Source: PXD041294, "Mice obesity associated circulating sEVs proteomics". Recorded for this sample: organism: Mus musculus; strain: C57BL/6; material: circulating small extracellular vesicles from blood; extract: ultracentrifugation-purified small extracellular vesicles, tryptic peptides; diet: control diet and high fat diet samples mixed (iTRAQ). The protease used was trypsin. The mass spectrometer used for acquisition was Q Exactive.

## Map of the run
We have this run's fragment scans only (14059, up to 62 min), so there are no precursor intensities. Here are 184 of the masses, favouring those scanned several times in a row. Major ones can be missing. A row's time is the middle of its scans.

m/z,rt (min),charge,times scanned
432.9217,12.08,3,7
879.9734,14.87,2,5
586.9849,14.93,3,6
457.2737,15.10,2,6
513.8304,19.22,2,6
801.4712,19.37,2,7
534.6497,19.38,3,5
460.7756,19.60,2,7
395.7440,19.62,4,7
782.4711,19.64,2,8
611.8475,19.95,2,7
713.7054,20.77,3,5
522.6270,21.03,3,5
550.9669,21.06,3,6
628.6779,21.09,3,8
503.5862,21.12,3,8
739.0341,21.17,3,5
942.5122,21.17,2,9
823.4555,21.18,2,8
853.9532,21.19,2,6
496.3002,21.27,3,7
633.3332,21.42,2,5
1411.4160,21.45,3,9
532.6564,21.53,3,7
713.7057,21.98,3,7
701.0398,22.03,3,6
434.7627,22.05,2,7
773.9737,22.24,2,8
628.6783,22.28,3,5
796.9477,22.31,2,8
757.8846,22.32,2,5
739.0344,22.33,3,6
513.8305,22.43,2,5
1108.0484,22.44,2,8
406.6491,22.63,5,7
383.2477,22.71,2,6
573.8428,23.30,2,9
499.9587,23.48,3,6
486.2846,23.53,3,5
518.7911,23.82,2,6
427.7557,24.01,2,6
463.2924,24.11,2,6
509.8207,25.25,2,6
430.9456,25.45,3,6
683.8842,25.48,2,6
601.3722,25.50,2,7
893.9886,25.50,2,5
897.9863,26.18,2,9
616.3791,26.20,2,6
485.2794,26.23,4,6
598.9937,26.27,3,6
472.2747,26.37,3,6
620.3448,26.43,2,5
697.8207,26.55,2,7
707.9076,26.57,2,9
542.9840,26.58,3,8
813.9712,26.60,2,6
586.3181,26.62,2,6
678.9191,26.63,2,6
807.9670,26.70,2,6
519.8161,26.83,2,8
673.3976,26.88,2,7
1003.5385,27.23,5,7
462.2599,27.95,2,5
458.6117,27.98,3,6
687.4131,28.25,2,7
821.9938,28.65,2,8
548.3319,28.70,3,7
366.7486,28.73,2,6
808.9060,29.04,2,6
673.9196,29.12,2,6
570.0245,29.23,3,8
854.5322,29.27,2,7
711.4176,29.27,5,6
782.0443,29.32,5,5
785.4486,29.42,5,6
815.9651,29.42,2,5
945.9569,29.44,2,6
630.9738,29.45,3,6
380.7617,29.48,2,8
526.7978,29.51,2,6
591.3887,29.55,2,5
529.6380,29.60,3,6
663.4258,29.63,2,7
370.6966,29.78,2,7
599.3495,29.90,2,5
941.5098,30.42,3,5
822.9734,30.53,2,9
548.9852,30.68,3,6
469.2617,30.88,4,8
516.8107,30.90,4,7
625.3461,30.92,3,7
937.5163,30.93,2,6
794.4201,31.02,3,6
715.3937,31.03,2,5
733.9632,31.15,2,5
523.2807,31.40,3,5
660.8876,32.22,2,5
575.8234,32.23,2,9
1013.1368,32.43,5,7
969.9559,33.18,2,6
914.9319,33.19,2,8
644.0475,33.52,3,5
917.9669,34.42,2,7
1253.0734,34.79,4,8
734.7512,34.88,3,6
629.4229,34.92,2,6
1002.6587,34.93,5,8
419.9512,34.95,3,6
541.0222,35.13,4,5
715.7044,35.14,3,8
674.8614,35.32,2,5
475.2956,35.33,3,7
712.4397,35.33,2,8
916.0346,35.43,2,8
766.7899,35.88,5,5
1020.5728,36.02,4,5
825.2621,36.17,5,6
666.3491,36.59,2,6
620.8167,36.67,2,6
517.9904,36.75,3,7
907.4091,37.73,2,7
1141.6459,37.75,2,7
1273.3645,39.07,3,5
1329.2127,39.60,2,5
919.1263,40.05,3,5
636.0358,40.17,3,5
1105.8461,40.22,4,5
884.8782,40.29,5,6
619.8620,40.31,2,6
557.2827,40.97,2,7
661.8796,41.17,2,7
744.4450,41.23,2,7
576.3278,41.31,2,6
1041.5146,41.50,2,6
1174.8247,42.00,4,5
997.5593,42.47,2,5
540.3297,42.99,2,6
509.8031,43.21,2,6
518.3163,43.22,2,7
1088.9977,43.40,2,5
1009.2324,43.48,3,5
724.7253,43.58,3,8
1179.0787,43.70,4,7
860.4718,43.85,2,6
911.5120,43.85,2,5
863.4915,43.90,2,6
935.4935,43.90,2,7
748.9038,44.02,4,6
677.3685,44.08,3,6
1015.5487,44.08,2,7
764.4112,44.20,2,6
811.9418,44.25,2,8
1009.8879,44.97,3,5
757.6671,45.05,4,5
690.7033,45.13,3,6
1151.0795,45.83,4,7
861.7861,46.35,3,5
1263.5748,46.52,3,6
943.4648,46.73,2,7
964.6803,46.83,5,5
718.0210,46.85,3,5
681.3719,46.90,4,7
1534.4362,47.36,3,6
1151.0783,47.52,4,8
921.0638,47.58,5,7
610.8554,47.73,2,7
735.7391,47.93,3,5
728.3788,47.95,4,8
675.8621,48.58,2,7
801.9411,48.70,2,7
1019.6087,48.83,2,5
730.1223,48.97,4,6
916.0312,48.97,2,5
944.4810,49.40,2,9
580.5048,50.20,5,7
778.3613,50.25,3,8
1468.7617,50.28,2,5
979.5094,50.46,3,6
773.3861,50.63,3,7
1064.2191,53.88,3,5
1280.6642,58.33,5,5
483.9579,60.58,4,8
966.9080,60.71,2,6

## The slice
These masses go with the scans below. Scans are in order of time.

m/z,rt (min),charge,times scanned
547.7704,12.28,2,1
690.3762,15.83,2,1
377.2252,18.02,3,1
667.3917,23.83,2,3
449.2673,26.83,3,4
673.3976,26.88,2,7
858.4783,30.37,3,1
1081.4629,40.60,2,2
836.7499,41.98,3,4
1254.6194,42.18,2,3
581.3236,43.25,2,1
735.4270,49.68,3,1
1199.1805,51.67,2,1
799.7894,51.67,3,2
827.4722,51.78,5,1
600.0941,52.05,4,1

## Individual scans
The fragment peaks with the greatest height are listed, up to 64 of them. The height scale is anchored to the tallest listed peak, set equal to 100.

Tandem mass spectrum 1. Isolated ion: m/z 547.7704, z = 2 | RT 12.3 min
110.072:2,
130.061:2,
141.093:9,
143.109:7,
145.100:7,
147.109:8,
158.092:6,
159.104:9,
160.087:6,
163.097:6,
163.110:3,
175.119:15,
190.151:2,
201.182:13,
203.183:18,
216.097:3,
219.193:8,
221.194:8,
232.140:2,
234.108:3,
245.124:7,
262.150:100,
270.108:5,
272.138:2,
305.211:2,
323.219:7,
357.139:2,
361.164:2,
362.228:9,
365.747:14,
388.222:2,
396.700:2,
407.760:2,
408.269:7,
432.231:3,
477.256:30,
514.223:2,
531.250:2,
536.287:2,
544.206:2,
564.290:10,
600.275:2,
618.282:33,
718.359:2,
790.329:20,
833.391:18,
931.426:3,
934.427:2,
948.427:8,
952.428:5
Proposed peptide: (itraq8)-GDSPGDSR
Probability: 99%
Assigned peaks: y2 = 262.150, y6 = 618.282, b2 = 477.256, b6 = 833.391, y1 = 175.119, b3 = 564.290, b1 = 362.228, y2-NH3 = 245.124, y1-NH3 = 158.092, internal-PGD = 270.108, y5 = 531.250, internal-DSPG = 357.139, tag ion = 305.211, b5 = 718.359, y6-H2O = 600.275, y5-NH3 = 514.223

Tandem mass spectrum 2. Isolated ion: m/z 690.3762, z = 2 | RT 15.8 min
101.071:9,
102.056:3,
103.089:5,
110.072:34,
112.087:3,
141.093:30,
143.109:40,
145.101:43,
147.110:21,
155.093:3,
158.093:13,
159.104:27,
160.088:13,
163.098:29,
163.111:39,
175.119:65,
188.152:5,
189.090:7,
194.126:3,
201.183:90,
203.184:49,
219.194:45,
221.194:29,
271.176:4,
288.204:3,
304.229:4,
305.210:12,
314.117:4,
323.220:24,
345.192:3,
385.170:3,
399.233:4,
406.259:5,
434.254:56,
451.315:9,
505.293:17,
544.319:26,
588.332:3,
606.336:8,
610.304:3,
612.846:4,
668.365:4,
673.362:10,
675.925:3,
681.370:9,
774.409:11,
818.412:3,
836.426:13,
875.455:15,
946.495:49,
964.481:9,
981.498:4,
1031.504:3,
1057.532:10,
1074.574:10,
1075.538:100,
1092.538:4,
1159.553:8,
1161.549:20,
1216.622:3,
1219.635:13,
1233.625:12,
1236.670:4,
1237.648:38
Proposed peptide: (itraq8)-EATTEQQLR
Probability: 99%
Assigned peaks: y1 = 175.119, b1 = 434.254, y8 = 946.495, y4 = 544.319, b2 = 505.293, y7 = 875.455, y1-NH3 = 158.093, b5 = 836.426, tag ion = 305.210, y6 = 774.409, y5 = 673.362, imm(Q) = 101.071, parent-H2O 2+ = 681.370, b6 = 964.481, b3 = 606.336, a1 = 406.259, b7 = 1092.538, y2-NH3 = 271.176, y3-NH3 = 399.233, imm(E) = 102.056, imm(R-NH3) = 112.087, y2 = 288.204, b3-H2O = 588.332, b5-H2O = 818.412

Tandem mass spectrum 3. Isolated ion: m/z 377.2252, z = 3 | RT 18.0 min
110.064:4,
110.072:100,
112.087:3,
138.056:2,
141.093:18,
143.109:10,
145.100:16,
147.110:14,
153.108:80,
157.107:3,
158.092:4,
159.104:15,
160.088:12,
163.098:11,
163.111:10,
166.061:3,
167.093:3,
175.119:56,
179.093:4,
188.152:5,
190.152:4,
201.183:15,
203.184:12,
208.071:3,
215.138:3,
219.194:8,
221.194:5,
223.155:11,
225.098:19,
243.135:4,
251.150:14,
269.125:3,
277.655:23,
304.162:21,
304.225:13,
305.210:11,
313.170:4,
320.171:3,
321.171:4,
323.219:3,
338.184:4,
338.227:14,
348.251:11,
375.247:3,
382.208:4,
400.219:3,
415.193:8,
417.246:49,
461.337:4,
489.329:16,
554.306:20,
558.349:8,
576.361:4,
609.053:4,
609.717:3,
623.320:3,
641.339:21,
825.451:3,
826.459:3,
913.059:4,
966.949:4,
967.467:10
Proposed peptide: (itraq8)-ALSHLER
Probability: 98%
Assigned peaks: imm(H) = 110.072, y1 = 175.119, y3 = 417.246, y4 2+ = 277.655, y5 = 641.339, y2 = 304.162, y4 = 554.306, internal-SH = 225.098, b2 = 489.329, internal-HL = 251.150, internal-HL-CO = 223.155, a1 = 348.251, b3-H2O = 558.349, internal-LSH = 338.184, a2 = 461.337, y1-NH3 = 158.092, y5 2+ = 321.171, b3 = 576.361, internal-LE = 243.135, imm(R-NH3) = 112.087, y3-NH3 = 400.219, y5-H2O = 623.320, y1-H2O = 157.107, internal-LSH-H2O = 320.171, internal-LE-CO = 215.138

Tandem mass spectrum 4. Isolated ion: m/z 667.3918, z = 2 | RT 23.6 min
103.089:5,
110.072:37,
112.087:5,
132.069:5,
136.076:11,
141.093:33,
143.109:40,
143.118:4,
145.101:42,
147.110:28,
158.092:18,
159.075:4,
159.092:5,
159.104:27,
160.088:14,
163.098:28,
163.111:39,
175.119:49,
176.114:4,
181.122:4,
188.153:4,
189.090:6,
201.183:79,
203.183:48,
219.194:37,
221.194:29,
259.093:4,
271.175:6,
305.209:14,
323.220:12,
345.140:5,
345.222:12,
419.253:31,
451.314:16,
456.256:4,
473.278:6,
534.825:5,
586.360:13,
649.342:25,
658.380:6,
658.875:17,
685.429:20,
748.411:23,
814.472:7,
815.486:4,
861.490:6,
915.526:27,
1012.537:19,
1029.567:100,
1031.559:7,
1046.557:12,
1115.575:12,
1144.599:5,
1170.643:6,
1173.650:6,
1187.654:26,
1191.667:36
Proposed peptide: (itraq8)-NTEVIQGIR
Probability: 99%
Assigned peaks: y1 = 175.119, b1 = 419.253, y8 = 915.526, b3 = 649.342, b4 = 748.411, y6 = 685.429, y1-NH3 = 158.092, parent-NH3 2+ = 658.875, tag ion = 305.209, y5 = 586.360, b7 = 1046.557, y3 = 345.222, y7 = 814.472, y4 = 473.278, b5 = 861.490, parent-H2O 2+ = 658.380, y2-NH3 = 271.175, imm(R-NH3) = 112.087, y4-NH3 = 456.256

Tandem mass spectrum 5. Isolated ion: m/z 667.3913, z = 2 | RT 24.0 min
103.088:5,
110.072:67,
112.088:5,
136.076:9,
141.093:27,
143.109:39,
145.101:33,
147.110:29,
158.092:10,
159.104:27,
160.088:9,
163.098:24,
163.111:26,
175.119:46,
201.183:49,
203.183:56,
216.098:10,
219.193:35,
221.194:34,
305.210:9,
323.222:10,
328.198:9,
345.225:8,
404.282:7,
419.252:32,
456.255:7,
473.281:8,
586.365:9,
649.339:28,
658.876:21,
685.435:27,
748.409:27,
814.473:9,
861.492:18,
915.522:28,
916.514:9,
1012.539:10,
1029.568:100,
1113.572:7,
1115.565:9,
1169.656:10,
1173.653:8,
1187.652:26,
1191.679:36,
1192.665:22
The same precursor as scan 4 and at about the same time. Recurring here: scan 4's b5, y1, y3, y4, y5, y6, y7 and y8.
Proposed peptide: (itraq8)-NTEVIQGIR
Probability: 99%
Assigned peaks: y1 = 175.119, b1 = 419.252, b3 = 649.339, y8 = 915.522, y6 = 685.435, b4 = 748.409, parent-NH3 2+ = 658.876, b5 = 861.492, y1-NH3 = 158.092, y7 = 814.473, y3-NH3 = 328.198, tag ion = 305.210, y5 = 586.365, y4 = 473.281, y3 = 345.225, y4-NH3 = 456.255, imm(R-NH3) = 112.088

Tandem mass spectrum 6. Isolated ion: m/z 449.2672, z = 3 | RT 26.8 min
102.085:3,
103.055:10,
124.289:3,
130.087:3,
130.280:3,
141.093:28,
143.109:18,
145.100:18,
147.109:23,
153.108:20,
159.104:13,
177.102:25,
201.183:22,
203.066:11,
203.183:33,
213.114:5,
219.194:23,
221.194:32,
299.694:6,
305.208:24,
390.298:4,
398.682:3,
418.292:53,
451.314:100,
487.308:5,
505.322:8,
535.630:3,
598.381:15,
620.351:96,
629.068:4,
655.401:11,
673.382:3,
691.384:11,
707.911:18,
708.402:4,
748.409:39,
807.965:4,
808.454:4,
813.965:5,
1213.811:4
Proposed peptide: (itraq8)-LSDAGFK(itraq8)
Probability: 99%
Assigned peaks: y1 = 451.314, b3 = 620.351, b1 = 418.292, b5 = 748.409, tag ion = 305.208, y2 = 598.381, b4 = 691.384, internal-SD = 203.066, y3 = 655.401, b2 = 505.322, y2 2+ = 299.694, a1 = 390.298, b4-H2O = 673.382

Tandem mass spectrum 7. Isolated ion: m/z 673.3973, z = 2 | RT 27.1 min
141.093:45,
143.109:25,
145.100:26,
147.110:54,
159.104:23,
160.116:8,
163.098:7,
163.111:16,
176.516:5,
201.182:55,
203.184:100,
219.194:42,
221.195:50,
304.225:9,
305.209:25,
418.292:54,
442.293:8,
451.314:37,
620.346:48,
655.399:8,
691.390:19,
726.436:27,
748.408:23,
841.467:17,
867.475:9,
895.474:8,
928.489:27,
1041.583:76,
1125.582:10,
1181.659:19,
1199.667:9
The same neutral mass as scan 6, at another charge and at about the same time. The peaks in common include scan 6's b1, b3, b4, b5, y1 and y3.
Proposed peptide: (itraq8)-LSDAGFK(itraq8)
Probability: 99%
Assigned peaks: b1 = 418.292, b3 = 620.346, y1 = 451.314, y4 = 726.436, y6 = 928.489, tag ion = 305.209, b5 = 748.408, b4 = 691.390, y5 = 841.467, a6 = 867.475, b6 = 895.474, y3 = 655.399

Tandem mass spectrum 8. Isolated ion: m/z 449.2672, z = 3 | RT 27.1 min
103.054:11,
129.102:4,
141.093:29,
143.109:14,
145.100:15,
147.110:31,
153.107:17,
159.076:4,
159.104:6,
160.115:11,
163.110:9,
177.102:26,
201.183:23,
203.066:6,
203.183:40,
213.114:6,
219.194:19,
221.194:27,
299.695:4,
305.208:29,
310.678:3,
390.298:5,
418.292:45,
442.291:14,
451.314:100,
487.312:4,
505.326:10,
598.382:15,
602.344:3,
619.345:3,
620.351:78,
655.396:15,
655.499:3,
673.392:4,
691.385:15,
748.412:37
Same precursor as scan 6 and at about the same time. Recurring here: scan 6's b2, b3, b4, b5, y1, y2, y2 2+ and y3.
Proposed peptide: (itraq8)-LSDAGFK(itraq8)
Probability: 99%
Assigned peaks: y1 = 451.314, b3 = 620.351, b1 = 418.292, b5 = 748.412, tag ion = 305.208, y2 = 598.382, b4 = 691.385, y3 = 655.396, b2 = 505.326, internal-SD = 203.066, a1 = 390.298, b2-H2O = 487.312, y2 2+ = 299.695, parent 2+ = 673.392, b3-H2O = 602.344

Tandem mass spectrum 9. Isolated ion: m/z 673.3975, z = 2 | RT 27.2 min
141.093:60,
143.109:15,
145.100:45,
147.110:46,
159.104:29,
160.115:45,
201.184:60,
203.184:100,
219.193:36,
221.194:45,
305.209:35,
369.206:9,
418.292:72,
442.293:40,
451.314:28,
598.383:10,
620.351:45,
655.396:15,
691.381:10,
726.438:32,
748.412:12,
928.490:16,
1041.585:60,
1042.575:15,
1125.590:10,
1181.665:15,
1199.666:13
Same precursor as scan 7 and at about the same time. Shared peaks include scan 7's b1, b3, b4, b5, y1, y3, y4 and y6.
Proposed peptide: (itraq8)-LSDAGFK(itraq8)
Probability: 99%
Assigned peaks: b1 = 418.292, b3 = 620.351, tag ion = 305.209, y4 = 726.438, y1 = 451.314, y6 = 928.490, y3 = 655.396, b5 = 748.412, y2 = 598.383, b4 = 691.381

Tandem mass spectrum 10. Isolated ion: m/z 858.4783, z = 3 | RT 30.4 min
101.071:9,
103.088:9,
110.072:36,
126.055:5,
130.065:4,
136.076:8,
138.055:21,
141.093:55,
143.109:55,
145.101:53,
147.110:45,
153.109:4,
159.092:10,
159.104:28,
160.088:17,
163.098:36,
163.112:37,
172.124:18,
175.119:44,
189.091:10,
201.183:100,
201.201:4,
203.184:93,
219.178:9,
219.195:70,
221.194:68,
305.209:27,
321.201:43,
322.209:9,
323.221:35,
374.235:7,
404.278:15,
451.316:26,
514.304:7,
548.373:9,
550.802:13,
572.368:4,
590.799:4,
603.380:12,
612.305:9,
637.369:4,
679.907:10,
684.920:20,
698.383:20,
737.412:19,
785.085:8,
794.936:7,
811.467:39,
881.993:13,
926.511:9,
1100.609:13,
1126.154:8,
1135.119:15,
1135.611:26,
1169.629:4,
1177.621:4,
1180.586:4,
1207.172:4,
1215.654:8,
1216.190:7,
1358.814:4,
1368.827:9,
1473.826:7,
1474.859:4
Proposed peptide: [+304.2054]-C[+45.9877]K[+304.2054]VN[+0.9840]N[+0.9840]K[+304.2054]DLPSPIER
Probability: 85%
Assigned peaks: y1 = 175.119, y7 = 811.467, y6 = 698.383, y10 2+ = 737.412, b4 = 1100.609, b4 2+ = 550.802, b7 2+ = 881.993, y9 2+ = 679.907, y8 = 926.511, b5 = 1215.654, y10 = 1473.826, y11 2+ = 794.936, y4 = 514.304, y9 = 1358.814

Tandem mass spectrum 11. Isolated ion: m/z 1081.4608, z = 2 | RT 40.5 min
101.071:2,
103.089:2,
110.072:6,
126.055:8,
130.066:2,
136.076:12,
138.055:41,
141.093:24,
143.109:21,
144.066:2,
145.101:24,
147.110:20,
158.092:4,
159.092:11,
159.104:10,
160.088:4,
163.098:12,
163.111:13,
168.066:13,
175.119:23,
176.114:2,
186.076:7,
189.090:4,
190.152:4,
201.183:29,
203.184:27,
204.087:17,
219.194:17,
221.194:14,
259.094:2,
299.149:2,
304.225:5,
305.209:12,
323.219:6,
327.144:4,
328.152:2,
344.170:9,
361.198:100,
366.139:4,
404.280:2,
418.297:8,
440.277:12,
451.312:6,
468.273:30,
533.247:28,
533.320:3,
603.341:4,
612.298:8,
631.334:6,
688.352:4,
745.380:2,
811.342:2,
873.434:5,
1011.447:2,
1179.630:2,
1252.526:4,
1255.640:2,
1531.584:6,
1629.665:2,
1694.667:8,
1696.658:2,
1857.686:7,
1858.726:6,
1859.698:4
Proposed peptide: [+304.2054]-YYGGQC[+45.9877]ETVYN[+0.9840]GDWR
Probability: 90%
Assigned peaks: y2 = 361.198, b1 = 468.273, y4 = 533.247, y1 = 175.119, a1 = 440.277, imm(Y) = 136.076, tag ion = 305.209, imm(W) = 159.092, y2-NH3 = 344.170, y14 = 1694.667, b2 = 631.334, y13 = 1531.584, b5 = 873.434, y1-NH3 = 158.092, a2 = 603.341, b3 = 688.352, b8 = 1252.526, b4 = 745.380, y6 = 811.342, y8 = 1011.447, b11 = 1629.665, imm(Q) = 101.071

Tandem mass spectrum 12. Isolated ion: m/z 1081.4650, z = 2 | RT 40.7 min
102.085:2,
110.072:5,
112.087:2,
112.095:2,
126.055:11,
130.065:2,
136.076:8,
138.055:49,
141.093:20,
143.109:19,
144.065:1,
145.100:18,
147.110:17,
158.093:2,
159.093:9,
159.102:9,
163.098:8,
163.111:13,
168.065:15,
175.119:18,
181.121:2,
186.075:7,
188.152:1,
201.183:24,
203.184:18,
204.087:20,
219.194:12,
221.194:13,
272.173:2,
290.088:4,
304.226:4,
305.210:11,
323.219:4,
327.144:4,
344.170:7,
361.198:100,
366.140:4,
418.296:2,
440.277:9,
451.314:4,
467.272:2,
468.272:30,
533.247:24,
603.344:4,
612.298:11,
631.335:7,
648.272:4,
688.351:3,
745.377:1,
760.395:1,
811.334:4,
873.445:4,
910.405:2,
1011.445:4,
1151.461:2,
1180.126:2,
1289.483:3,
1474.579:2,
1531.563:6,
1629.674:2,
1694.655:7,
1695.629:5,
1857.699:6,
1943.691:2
The same precursor as scan 11 and at about the same time. Recurring here: scan 11's b5, b11, y1, y2, y4, y6, y8 and y14.
Proposed peptide: [+304.2054]-YYGGQC[+45.9877]ETVYN[+0.9840]GDWR
Probability: 90%
Assigned peaks: y2 = 361.198, b1 = 468.272, y4 = 533.247, y1 = 175.119, tag ion = 305.210, imm(W) = 159.093, a1 = 440.277, imm(Y) = 136.076, y2-NH3 = 344.170, y14 = 1694.655, b2 = 631.335, y6 = 811.334, y8 = 1011.445, b5 = 873.445, y5 = 648.272, a2 = 603.344, b3 = 688.351, y10 = 1289.483, y7 = 910.405, y1-NH3 = 158.093, b7 = 1151.461, y12 = 1474.579, imm(R-NH3) = 112.087, b11 = 1629.674, b4 = 745.377

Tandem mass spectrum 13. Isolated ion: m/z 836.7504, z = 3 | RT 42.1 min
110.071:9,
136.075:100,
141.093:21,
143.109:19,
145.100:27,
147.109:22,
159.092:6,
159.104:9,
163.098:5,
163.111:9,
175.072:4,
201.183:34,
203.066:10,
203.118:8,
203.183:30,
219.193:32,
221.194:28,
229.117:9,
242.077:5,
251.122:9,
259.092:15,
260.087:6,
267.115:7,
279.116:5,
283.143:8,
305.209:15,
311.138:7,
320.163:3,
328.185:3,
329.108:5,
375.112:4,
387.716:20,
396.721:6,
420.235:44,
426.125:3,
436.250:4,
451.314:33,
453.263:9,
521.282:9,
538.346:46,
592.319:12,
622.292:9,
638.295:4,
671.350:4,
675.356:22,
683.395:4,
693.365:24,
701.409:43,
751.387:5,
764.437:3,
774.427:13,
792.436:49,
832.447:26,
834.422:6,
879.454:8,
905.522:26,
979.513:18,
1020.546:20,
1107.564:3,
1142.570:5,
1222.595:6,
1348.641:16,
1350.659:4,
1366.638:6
Proposed peptide: (itraq8)-N(deam)TATVLDSDGSYFMYSK(itraq8)
Probability: 99%
Assigned peaks: imm(Y) = 136.075, b5 = 792.436, y2 = 538.346, b1 = 420.235, y3 = 701.409, y1 = 451.314, b6 = 905.522, y4 = 832.447, b4 = 693.365, b4-H2O = 675.356, b7 = 1020.546, y5 = 979.513, b11-H2O = 1348.641, tag ion = 305.209, b5-H2O = 774.427, b3 = 592.319, internal-DS = 203.066, internal-LD = 229.117, b2 = 521.282, internal-YF-CO = 283.143, internal-YF = 311.138, internal-SDG = 260.087, b11 = 1366.638, b9 = 1222.595, y6 = 1142.570, internal-SDG-H2O = 242.077, y3-H2O = 683.395, internal-DSDG = 375.112, internal-VLD = 328.185, a5 = 764.437, b8 = 1107.564

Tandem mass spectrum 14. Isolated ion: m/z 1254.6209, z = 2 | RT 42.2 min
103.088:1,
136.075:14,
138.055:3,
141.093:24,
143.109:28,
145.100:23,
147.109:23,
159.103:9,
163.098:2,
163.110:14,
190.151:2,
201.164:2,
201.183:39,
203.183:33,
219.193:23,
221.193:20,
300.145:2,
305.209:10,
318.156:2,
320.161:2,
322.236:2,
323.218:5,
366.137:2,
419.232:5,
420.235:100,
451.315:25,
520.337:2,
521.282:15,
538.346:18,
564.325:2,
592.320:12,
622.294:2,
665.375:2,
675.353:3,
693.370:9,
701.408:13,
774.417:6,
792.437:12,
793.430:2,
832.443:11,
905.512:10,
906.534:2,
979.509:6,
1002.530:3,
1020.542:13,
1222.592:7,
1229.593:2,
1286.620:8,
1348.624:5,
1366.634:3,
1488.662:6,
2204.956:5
Same neutral mass as scan 13, in a different charge state and at about the same time. Shared peaks include scan 13's b7, b9, b11, y1, y2, y3, y4 and y5.
Proposed peptide: (itraq8)-N(deam)TATVLDSDGSYFMYSK(itraq8)
Probability: 99%
Assigned peaks: b1 = 420.235, y1 = 451.315, y2 = 538.346, b2 = 521.282, imm(Y) = 136.075, b7 = 1020.542, y3 = 701.408, b3 = 592.320, b5 = 792.437, y4 = 832.443, tag ion = 305.209, b6 = 905.512, b4 = 693.370, y8 = 1286.620, b9 = 1222.592, b5-H2O = 774.417, y10 = 1488.662, y5 = 979.509, b11-H2O = 1348.624, b4-H2O = 675.353, b7-H2O = 1002.530, b11 = 1366.634, y7 = 1229.593, a4 = 665.375, y2-H2O = 520.337, a3 = 564.325

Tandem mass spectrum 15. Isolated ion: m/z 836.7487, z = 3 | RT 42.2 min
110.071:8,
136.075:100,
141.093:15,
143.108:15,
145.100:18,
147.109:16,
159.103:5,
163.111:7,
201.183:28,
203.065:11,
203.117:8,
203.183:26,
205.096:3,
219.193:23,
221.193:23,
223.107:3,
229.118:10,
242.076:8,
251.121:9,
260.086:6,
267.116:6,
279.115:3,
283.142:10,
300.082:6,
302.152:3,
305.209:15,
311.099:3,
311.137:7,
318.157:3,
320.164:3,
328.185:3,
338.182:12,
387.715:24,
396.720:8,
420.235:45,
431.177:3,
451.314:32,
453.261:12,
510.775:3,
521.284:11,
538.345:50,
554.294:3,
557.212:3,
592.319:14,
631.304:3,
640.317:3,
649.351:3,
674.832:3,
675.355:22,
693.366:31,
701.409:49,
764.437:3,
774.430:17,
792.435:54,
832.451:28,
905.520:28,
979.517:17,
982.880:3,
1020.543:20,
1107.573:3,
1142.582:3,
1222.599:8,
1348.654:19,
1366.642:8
The same neutral mass as scan 14, at another charge and at about the same time. Recurring here: scan 14's b7, b9, b11, y1, y2, y3, y4 and y5.
Proposed peptide: (itraq8)-N(deam)TATVLDSDGSYFMYSK(itraq8)
Probability: 99%
Assigned peaks: imm(Y) = 136.075, b5 = 792.435, y2 = 538.345, y3 = 701.409, b1 = 420.235, y1 = 451.314, b4 = 693.366, b6 = 905.520, y4 = 832.451, b4-H2O = 675.355, b7 = 1020.543, b11-H2O = 1348.654, b5-H2O = 774.430, y5 = 979.517, tag ion = 305.209, b3 = 592.319, b2 = 521.284, internal-DS = 203.065, internal-YF-CO = 283.142, internal-LD = 229.118, internal-FM-CO = 251.121, internal-SDG-H2O = 242.076, b11 = 1366.642, b9 = 1222.599, internal-YF = 311.137, internal-SDG = 260.086, y6 = 1142.582, a5 = 764.437, internal-FM = 279.115, internal-VLD = 328.185, b8 = 1107.573

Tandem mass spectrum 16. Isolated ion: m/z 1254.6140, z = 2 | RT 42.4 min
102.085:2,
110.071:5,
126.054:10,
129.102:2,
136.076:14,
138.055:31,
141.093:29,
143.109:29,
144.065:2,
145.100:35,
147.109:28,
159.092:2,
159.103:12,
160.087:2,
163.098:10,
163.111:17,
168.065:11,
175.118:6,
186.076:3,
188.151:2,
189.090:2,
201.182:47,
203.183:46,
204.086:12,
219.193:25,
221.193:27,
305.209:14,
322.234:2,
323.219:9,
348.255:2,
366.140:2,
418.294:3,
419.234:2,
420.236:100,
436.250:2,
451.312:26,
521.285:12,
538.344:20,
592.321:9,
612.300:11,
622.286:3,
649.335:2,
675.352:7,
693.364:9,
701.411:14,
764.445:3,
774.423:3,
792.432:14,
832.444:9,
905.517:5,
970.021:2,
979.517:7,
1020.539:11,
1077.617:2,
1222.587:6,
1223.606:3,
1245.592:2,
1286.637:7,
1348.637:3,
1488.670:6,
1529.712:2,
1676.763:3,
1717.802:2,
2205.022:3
Same neutral mass as scan 15, in a different charge state and at about the same time. Recurring here: scan 15's b6, b7, b9, y1, y2, y3, y4 and y5.
Proposed peptide: (itraq8)-N(deam)TATVLDSDGSYFMYSK(itraq8)
Probability: 99%
Assigned peaks: b1 = 420.236, y1 = 451.312, y2 = 538.344, b5 = 792.432, tag ion = 305.209, imm(Y) = 136.076, y3 = 701.411, b2 = 521.285, b7 = 1020.539, b4 = 693.364, y4 = 832.444, b3 = 592.321, y5 = 979.517, y8 = 1286.637, b4-H2O = 675.352, y10 = 1488.670, b9 = 1222.587, b6 = 905.517, b11-H2O = 1348.637, b5-H2O = 774.423, b13 = 1676.763, parent-H2O 2+ = 1245.592, b12 = 1529.712

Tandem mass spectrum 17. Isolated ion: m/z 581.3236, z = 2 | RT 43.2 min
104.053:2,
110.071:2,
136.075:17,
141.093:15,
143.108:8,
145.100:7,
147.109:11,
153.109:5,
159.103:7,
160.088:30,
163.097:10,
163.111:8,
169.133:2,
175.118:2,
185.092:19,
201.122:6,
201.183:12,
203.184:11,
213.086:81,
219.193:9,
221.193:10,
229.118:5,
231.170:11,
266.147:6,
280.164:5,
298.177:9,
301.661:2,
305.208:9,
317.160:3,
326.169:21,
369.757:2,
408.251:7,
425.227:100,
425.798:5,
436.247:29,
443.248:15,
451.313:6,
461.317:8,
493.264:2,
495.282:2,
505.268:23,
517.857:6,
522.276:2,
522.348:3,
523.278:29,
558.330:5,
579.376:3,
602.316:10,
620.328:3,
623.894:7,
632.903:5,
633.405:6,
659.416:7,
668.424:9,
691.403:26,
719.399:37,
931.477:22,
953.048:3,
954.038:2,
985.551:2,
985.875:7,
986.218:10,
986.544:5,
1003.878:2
Proposed peptide: (itraq8)-MSPVPDLV
Probability: 95%
Assigned peaks: b4 = 719.399, b1 = 436.247, b2 = 523.278, a4 = 691.403, b2-H2O = 505.268, b6 = 931.477, internal-PDL = 326.169, y4 = 443.248, y2 = 231.170, b3-H2O = 602.316, tag ion = 305.208, a1 = 408.251, b3 = 620.328, a2 = 495.282, imm(M) = 104.053

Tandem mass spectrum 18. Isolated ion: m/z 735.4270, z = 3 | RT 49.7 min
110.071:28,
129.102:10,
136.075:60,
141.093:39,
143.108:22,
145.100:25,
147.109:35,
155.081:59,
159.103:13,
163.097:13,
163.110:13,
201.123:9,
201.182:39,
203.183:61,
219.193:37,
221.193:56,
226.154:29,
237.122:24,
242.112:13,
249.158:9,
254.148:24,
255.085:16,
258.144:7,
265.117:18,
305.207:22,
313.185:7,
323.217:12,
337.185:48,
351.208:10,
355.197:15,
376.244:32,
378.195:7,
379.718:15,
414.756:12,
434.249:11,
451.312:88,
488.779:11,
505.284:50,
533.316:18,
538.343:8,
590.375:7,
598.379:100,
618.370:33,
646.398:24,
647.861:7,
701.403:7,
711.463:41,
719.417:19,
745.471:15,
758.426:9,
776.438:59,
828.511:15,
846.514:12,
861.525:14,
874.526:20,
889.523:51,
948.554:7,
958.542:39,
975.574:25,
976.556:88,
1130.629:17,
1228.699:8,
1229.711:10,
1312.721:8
Proposed peptide: (itraq8)-AEITGLSPGVTYLFK(itraq8)
Probability: 99%
Assigned peaks: y2 = 598.379, b7 = 976.556, y1 = 451.312, imm(Y) = 136.075, internal-PG = 155.081, b5 = 776.438, b6 = 889.523, b2 = 505.284, y3 = 711.463, b7-H2O = 958.542, b3 = 618.370, b1 = 376.244, y5 = 975.574, internal-TY-CO = 237.122, internal-PGV = 254.148, tag ion = 305.207, y4 = 874.526, b4 = 719.417, internal-TY = 265.117, b9 = 1130.629, internal-GLSP = 355.197, a6 = 861.525, internal-SPG = 242.112, b10 = 1229.711, b5-H2O = 758.426, internal-LS = 201.123, y8 = 1228.699, b11-H2O = 1312.721, a7 = 948.554, internal-GLS = 258.144, b4-H2O = 701.403, a3 = 590.375

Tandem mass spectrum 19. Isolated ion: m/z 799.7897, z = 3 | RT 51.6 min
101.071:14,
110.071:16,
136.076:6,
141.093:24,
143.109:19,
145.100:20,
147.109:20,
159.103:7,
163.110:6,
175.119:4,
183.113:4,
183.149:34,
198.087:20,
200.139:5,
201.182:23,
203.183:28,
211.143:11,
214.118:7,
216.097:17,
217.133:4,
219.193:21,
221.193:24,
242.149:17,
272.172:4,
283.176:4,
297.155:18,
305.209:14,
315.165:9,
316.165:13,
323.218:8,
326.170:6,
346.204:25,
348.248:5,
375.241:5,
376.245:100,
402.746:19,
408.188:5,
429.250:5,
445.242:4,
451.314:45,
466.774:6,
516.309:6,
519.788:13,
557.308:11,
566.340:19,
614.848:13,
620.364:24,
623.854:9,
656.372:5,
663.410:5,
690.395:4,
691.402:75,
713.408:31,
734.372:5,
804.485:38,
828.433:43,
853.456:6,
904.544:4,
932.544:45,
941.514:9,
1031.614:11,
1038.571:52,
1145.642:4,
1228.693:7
Proposed peptide: (itraq8)-APFALQVNTLPLN(deam)FDK(itraq8)
Probability: 99%
Assigned peaks: b1 = 376.245, b4 = 691.402, y6 = 1038.571, b6 = 932.544, y1 = 451.314, y4 = 828.433, b5 = 804.485, internal-LP-CO = 183.149, y3 = 713.408, b3 = 620.364, internal-NT-H2O = 198.087, y2 = 566.340, internal-VNT-H2O = 297.155, internal-LQ = 242.149, internal-NT = 216.097, tag ion = 305.209, imm(Q) = 101.071, y6 2+ = 519.788, internal-PFA = 316.165, b7 = 1031.614, internal-LP = 211.143, internal-VNT = 315.165, y5 = 941.514, internal-VN = 214.118, b9-H2O = 1228.693, internal-PLN(deam) = 326.170, a4 = 663.410, a1 = 348.248, internal-PFALQV = 656.372, b8 = 1145.642, a6 = 904.544

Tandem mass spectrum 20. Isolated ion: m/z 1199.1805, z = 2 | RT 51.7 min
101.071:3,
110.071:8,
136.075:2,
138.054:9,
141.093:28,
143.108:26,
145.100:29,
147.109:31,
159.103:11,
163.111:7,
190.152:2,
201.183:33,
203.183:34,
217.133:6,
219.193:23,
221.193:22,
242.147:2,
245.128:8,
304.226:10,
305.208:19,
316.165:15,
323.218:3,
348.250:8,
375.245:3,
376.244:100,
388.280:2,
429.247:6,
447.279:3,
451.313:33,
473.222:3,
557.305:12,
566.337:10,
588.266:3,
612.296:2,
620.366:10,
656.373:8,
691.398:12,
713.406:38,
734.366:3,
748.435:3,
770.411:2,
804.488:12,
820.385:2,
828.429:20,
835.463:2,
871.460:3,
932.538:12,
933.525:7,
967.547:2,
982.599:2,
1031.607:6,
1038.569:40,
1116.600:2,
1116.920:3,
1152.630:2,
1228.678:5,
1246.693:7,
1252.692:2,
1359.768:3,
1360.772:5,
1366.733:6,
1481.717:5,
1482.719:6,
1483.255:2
Same neutral mass as scan 19, in a different charge state and at about the same time. The peaks in common include scan 19's b5, b6, b7, y1, y2, y3, y4 and y6.
Proposed peptide: (itraq8)-APFALQVNTLPLN(deam)FDK(itraq8)
Probability: 99%
Assigned peaks: b1 = 376.244, y6 = 1038.569, y3 = 713.406, y1 = 451.313, y4 = 828.429, tag ion = 305.208, b6 = 932.538, b4 = 691.398, b5 = 804.488, b3 = 620.366, y2 = 566.337, a1 = 348.250, internal-PF = 245.128, b9 = 1246.693, internal-PF-CO = 217.133, b7 = 1031.607, y9 = 1366.733, internal-PFAL = 429.247, b9-H2O = 1228.678, b10 = 1359.768, imm(Q) = 101.071, y8 = 1252.692, internal-LQ = 242.147

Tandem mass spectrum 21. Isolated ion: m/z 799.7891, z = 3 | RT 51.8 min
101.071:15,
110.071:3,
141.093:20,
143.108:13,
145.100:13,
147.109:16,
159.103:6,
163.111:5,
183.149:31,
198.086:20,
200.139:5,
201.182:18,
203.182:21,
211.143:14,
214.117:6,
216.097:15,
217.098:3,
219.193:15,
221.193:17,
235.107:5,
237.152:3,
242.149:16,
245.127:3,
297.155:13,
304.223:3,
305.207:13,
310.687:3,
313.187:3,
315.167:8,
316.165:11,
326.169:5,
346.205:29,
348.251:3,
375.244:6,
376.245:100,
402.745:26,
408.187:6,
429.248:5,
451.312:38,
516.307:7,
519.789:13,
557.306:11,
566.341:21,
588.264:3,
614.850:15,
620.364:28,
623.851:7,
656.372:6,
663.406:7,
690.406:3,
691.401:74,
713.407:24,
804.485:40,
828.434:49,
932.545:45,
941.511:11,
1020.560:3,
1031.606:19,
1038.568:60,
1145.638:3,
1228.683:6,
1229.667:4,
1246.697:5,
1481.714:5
Same neutral mass as scan 20, at another charge and at about the same time. Shared peaks include that scan's b6, b7, b9, y1, y2, y3, y4 and y6.
Proposed peptide: (itraq8)-APFALQVNTLPLN(deam)FDK(itraq8)
Probability: 99%
Assigned peaks: b1 = 376.245, b4 = 691.401, y6 = 1038.568, y4 = 828.434, b6 = 932.545, b5 = 804.485, y1 = 451.312, internal-LP-CO = 183.149, b3 = 620.364, y3 = 713.407, y2 = 566.341, internal-NT-H2O = 198.086, b7 = 1031.606, internal-LQ = 242.149, imm(Q) = 101.071, internal-NT = 216.097, internal-LP = 211.143, y6 2+ = 519.789, tag ion = 305.207, internal-PFALQ = 557.306, y5 = 941.511, internal-PFA = 316.165, a4 = 663.406, b9-H2O = 1228.683, internal-PFALQV = 656.372, internal-VN = 214.117, internal-PLN(deam) = 326.169, internal-PFAL = 429.248, b9 = 1246.697, b9-NH3 = 1229.667, a1 = 348.251, internal-ALQ = 313.187, internal-PLN(deam)FD = 588.264, internal-PF = 245.127, b8 = 1145.638, y6-H2O = 1020.560

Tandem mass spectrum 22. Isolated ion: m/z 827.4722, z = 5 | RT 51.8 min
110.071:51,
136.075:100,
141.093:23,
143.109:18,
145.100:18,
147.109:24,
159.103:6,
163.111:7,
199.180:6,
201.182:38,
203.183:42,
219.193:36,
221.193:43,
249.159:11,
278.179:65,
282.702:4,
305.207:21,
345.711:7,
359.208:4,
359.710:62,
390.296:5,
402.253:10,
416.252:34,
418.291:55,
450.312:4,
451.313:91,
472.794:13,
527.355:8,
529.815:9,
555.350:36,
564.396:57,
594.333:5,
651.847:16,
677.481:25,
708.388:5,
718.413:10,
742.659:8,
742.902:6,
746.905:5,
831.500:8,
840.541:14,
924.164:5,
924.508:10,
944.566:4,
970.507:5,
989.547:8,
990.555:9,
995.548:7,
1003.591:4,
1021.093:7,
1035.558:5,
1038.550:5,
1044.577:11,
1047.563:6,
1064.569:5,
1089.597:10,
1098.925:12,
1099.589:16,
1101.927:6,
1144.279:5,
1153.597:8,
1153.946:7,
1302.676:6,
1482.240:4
Proposed peptide: (itraq8)-IHYLLNEDIMK(itraq8)NEK(itraq8)DLTFYYLIK(itraq8)
Probability: 99%
Assigned peaks: imm(Y) = 136.075, y1 = 451.313, b2 2+ = 278.179, b3 2+ = 359.710, y2 = 564.396, b1 = 418.291, imm(H) = 110.071, b2 = 555.350, b4 2+ = 416.252, y3 = 677.481, tag ion = 305.207, b8 2+ = 651.847, y4 = 840.541, b5 2+ = 472.794, b3 = 718.413, b6 2+ = 529.815, b4 = 831.500, a2 = 527.355, y11 2+ = 1021.093, b8 = 1302.676, b7 2+ = 594.333, b9 2+ = 708.388, a1 = 390.296, y2 2+ = 282.702

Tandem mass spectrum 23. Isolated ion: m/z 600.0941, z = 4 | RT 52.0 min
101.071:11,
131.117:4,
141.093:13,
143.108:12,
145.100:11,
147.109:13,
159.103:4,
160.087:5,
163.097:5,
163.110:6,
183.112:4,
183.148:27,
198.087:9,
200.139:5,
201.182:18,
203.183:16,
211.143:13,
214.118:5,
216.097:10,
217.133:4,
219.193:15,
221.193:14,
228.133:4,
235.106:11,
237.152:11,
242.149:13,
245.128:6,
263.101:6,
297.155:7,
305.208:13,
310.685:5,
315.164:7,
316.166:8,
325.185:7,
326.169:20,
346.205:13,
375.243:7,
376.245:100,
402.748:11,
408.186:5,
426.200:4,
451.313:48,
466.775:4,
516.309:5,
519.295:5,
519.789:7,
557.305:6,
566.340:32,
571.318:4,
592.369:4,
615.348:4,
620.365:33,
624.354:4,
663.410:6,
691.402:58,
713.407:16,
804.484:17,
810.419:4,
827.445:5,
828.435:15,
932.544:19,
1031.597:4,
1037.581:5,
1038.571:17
The same neutral mass as scan 19, in a different charge state and at about the same time. A modification may sit on another residue here, which would move the fragments between the two sites. Shared peaks include scan 19's b1, b3, b4, b5, b6, y1, y2 and y3.
Proposed peptide: (itraq8)-APFALQVN(deam)TLPLNFDK(itraq8)
Probability: 50%
Alternative assignments: (itraq8)-APFALQVNTLPLN(deam)FDK(itraq8) (40%)
Assigned peaks for the first candidate: b1 = 376.245, b4 = 691.402, y1 = 451.313, b3 = 620.365, y2 = 566.340, internal-LP-CO = 183.148, b6 = 932.544, b5 = 804.484, y3 = 713.407, internal-LP = 211.143, tag ion = 305.208, internal-LQ = 242.149, internal-FD-CO = 235.106, imm(Q) = 101.071, internal-PLN = 325.185, internal-PFALQ = 557.305, a4 = 663.410, internal-FD = 263.101, internal-PF = 245.128, y6 2+ = 519.295, y6 = 1037.581, y4 = 827.445, internal-QV-CO = 200.139, internal-QV = 228.133, y4-NH3 = 810.419, a3 = 592.369, internal-PF-CO = 217.133

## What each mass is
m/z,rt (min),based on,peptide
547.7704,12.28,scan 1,(itraq8)-GDSPGDSR
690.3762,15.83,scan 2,(itraq8)-EATTEQQLR
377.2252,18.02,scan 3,(itraq8)-ALSHLER
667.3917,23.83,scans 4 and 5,(itraq8)-NTEVIQGIR
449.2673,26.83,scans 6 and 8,(itraq8)-LSDAGFK(itraq8)
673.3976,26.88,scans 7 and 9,(itraq8)-LSDAGFK(itraq8)
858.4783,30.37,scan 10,[+304.2054]-C[+45.9877]K[+304.2054]VN[+0.9840]N[+0.9840]K[+304.2054]DLPSPIER
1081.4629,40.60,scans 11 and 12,[+304.2054]-YYGGQC[+45.9877]ETVYN[+0.9840]GDWR
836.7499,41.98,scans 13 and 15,(itraq8)-N(deam)TATVLDSDGSYFMYSK(itraq8)
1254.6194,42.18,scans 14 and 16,(itraq8)-N(deam)TATVLDSDGSYFMYSK(itraq8)
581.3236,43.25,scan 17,(itraq8)-MSPVPDLV
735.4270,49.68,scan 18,(itraq8)-AEITGLSPGVTYLFK(itraq8)
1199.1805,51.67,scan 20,(itraq8)-APFALQVNTLPLN(deam)FDK(itraq8)
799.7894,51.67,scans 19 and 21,(itraq8)-APFALQVNTLPLN(deam)FDK(itraq8)
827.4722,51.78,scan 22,(itraq8)-IHYLLNEDIMK(itraq8)NEK(itraq8)DLTFYYLIK(itraq8)
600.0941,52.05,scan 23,(itraq8)-APFALQVN(deam)TLPLNFDK(itraq8) (site uncertain)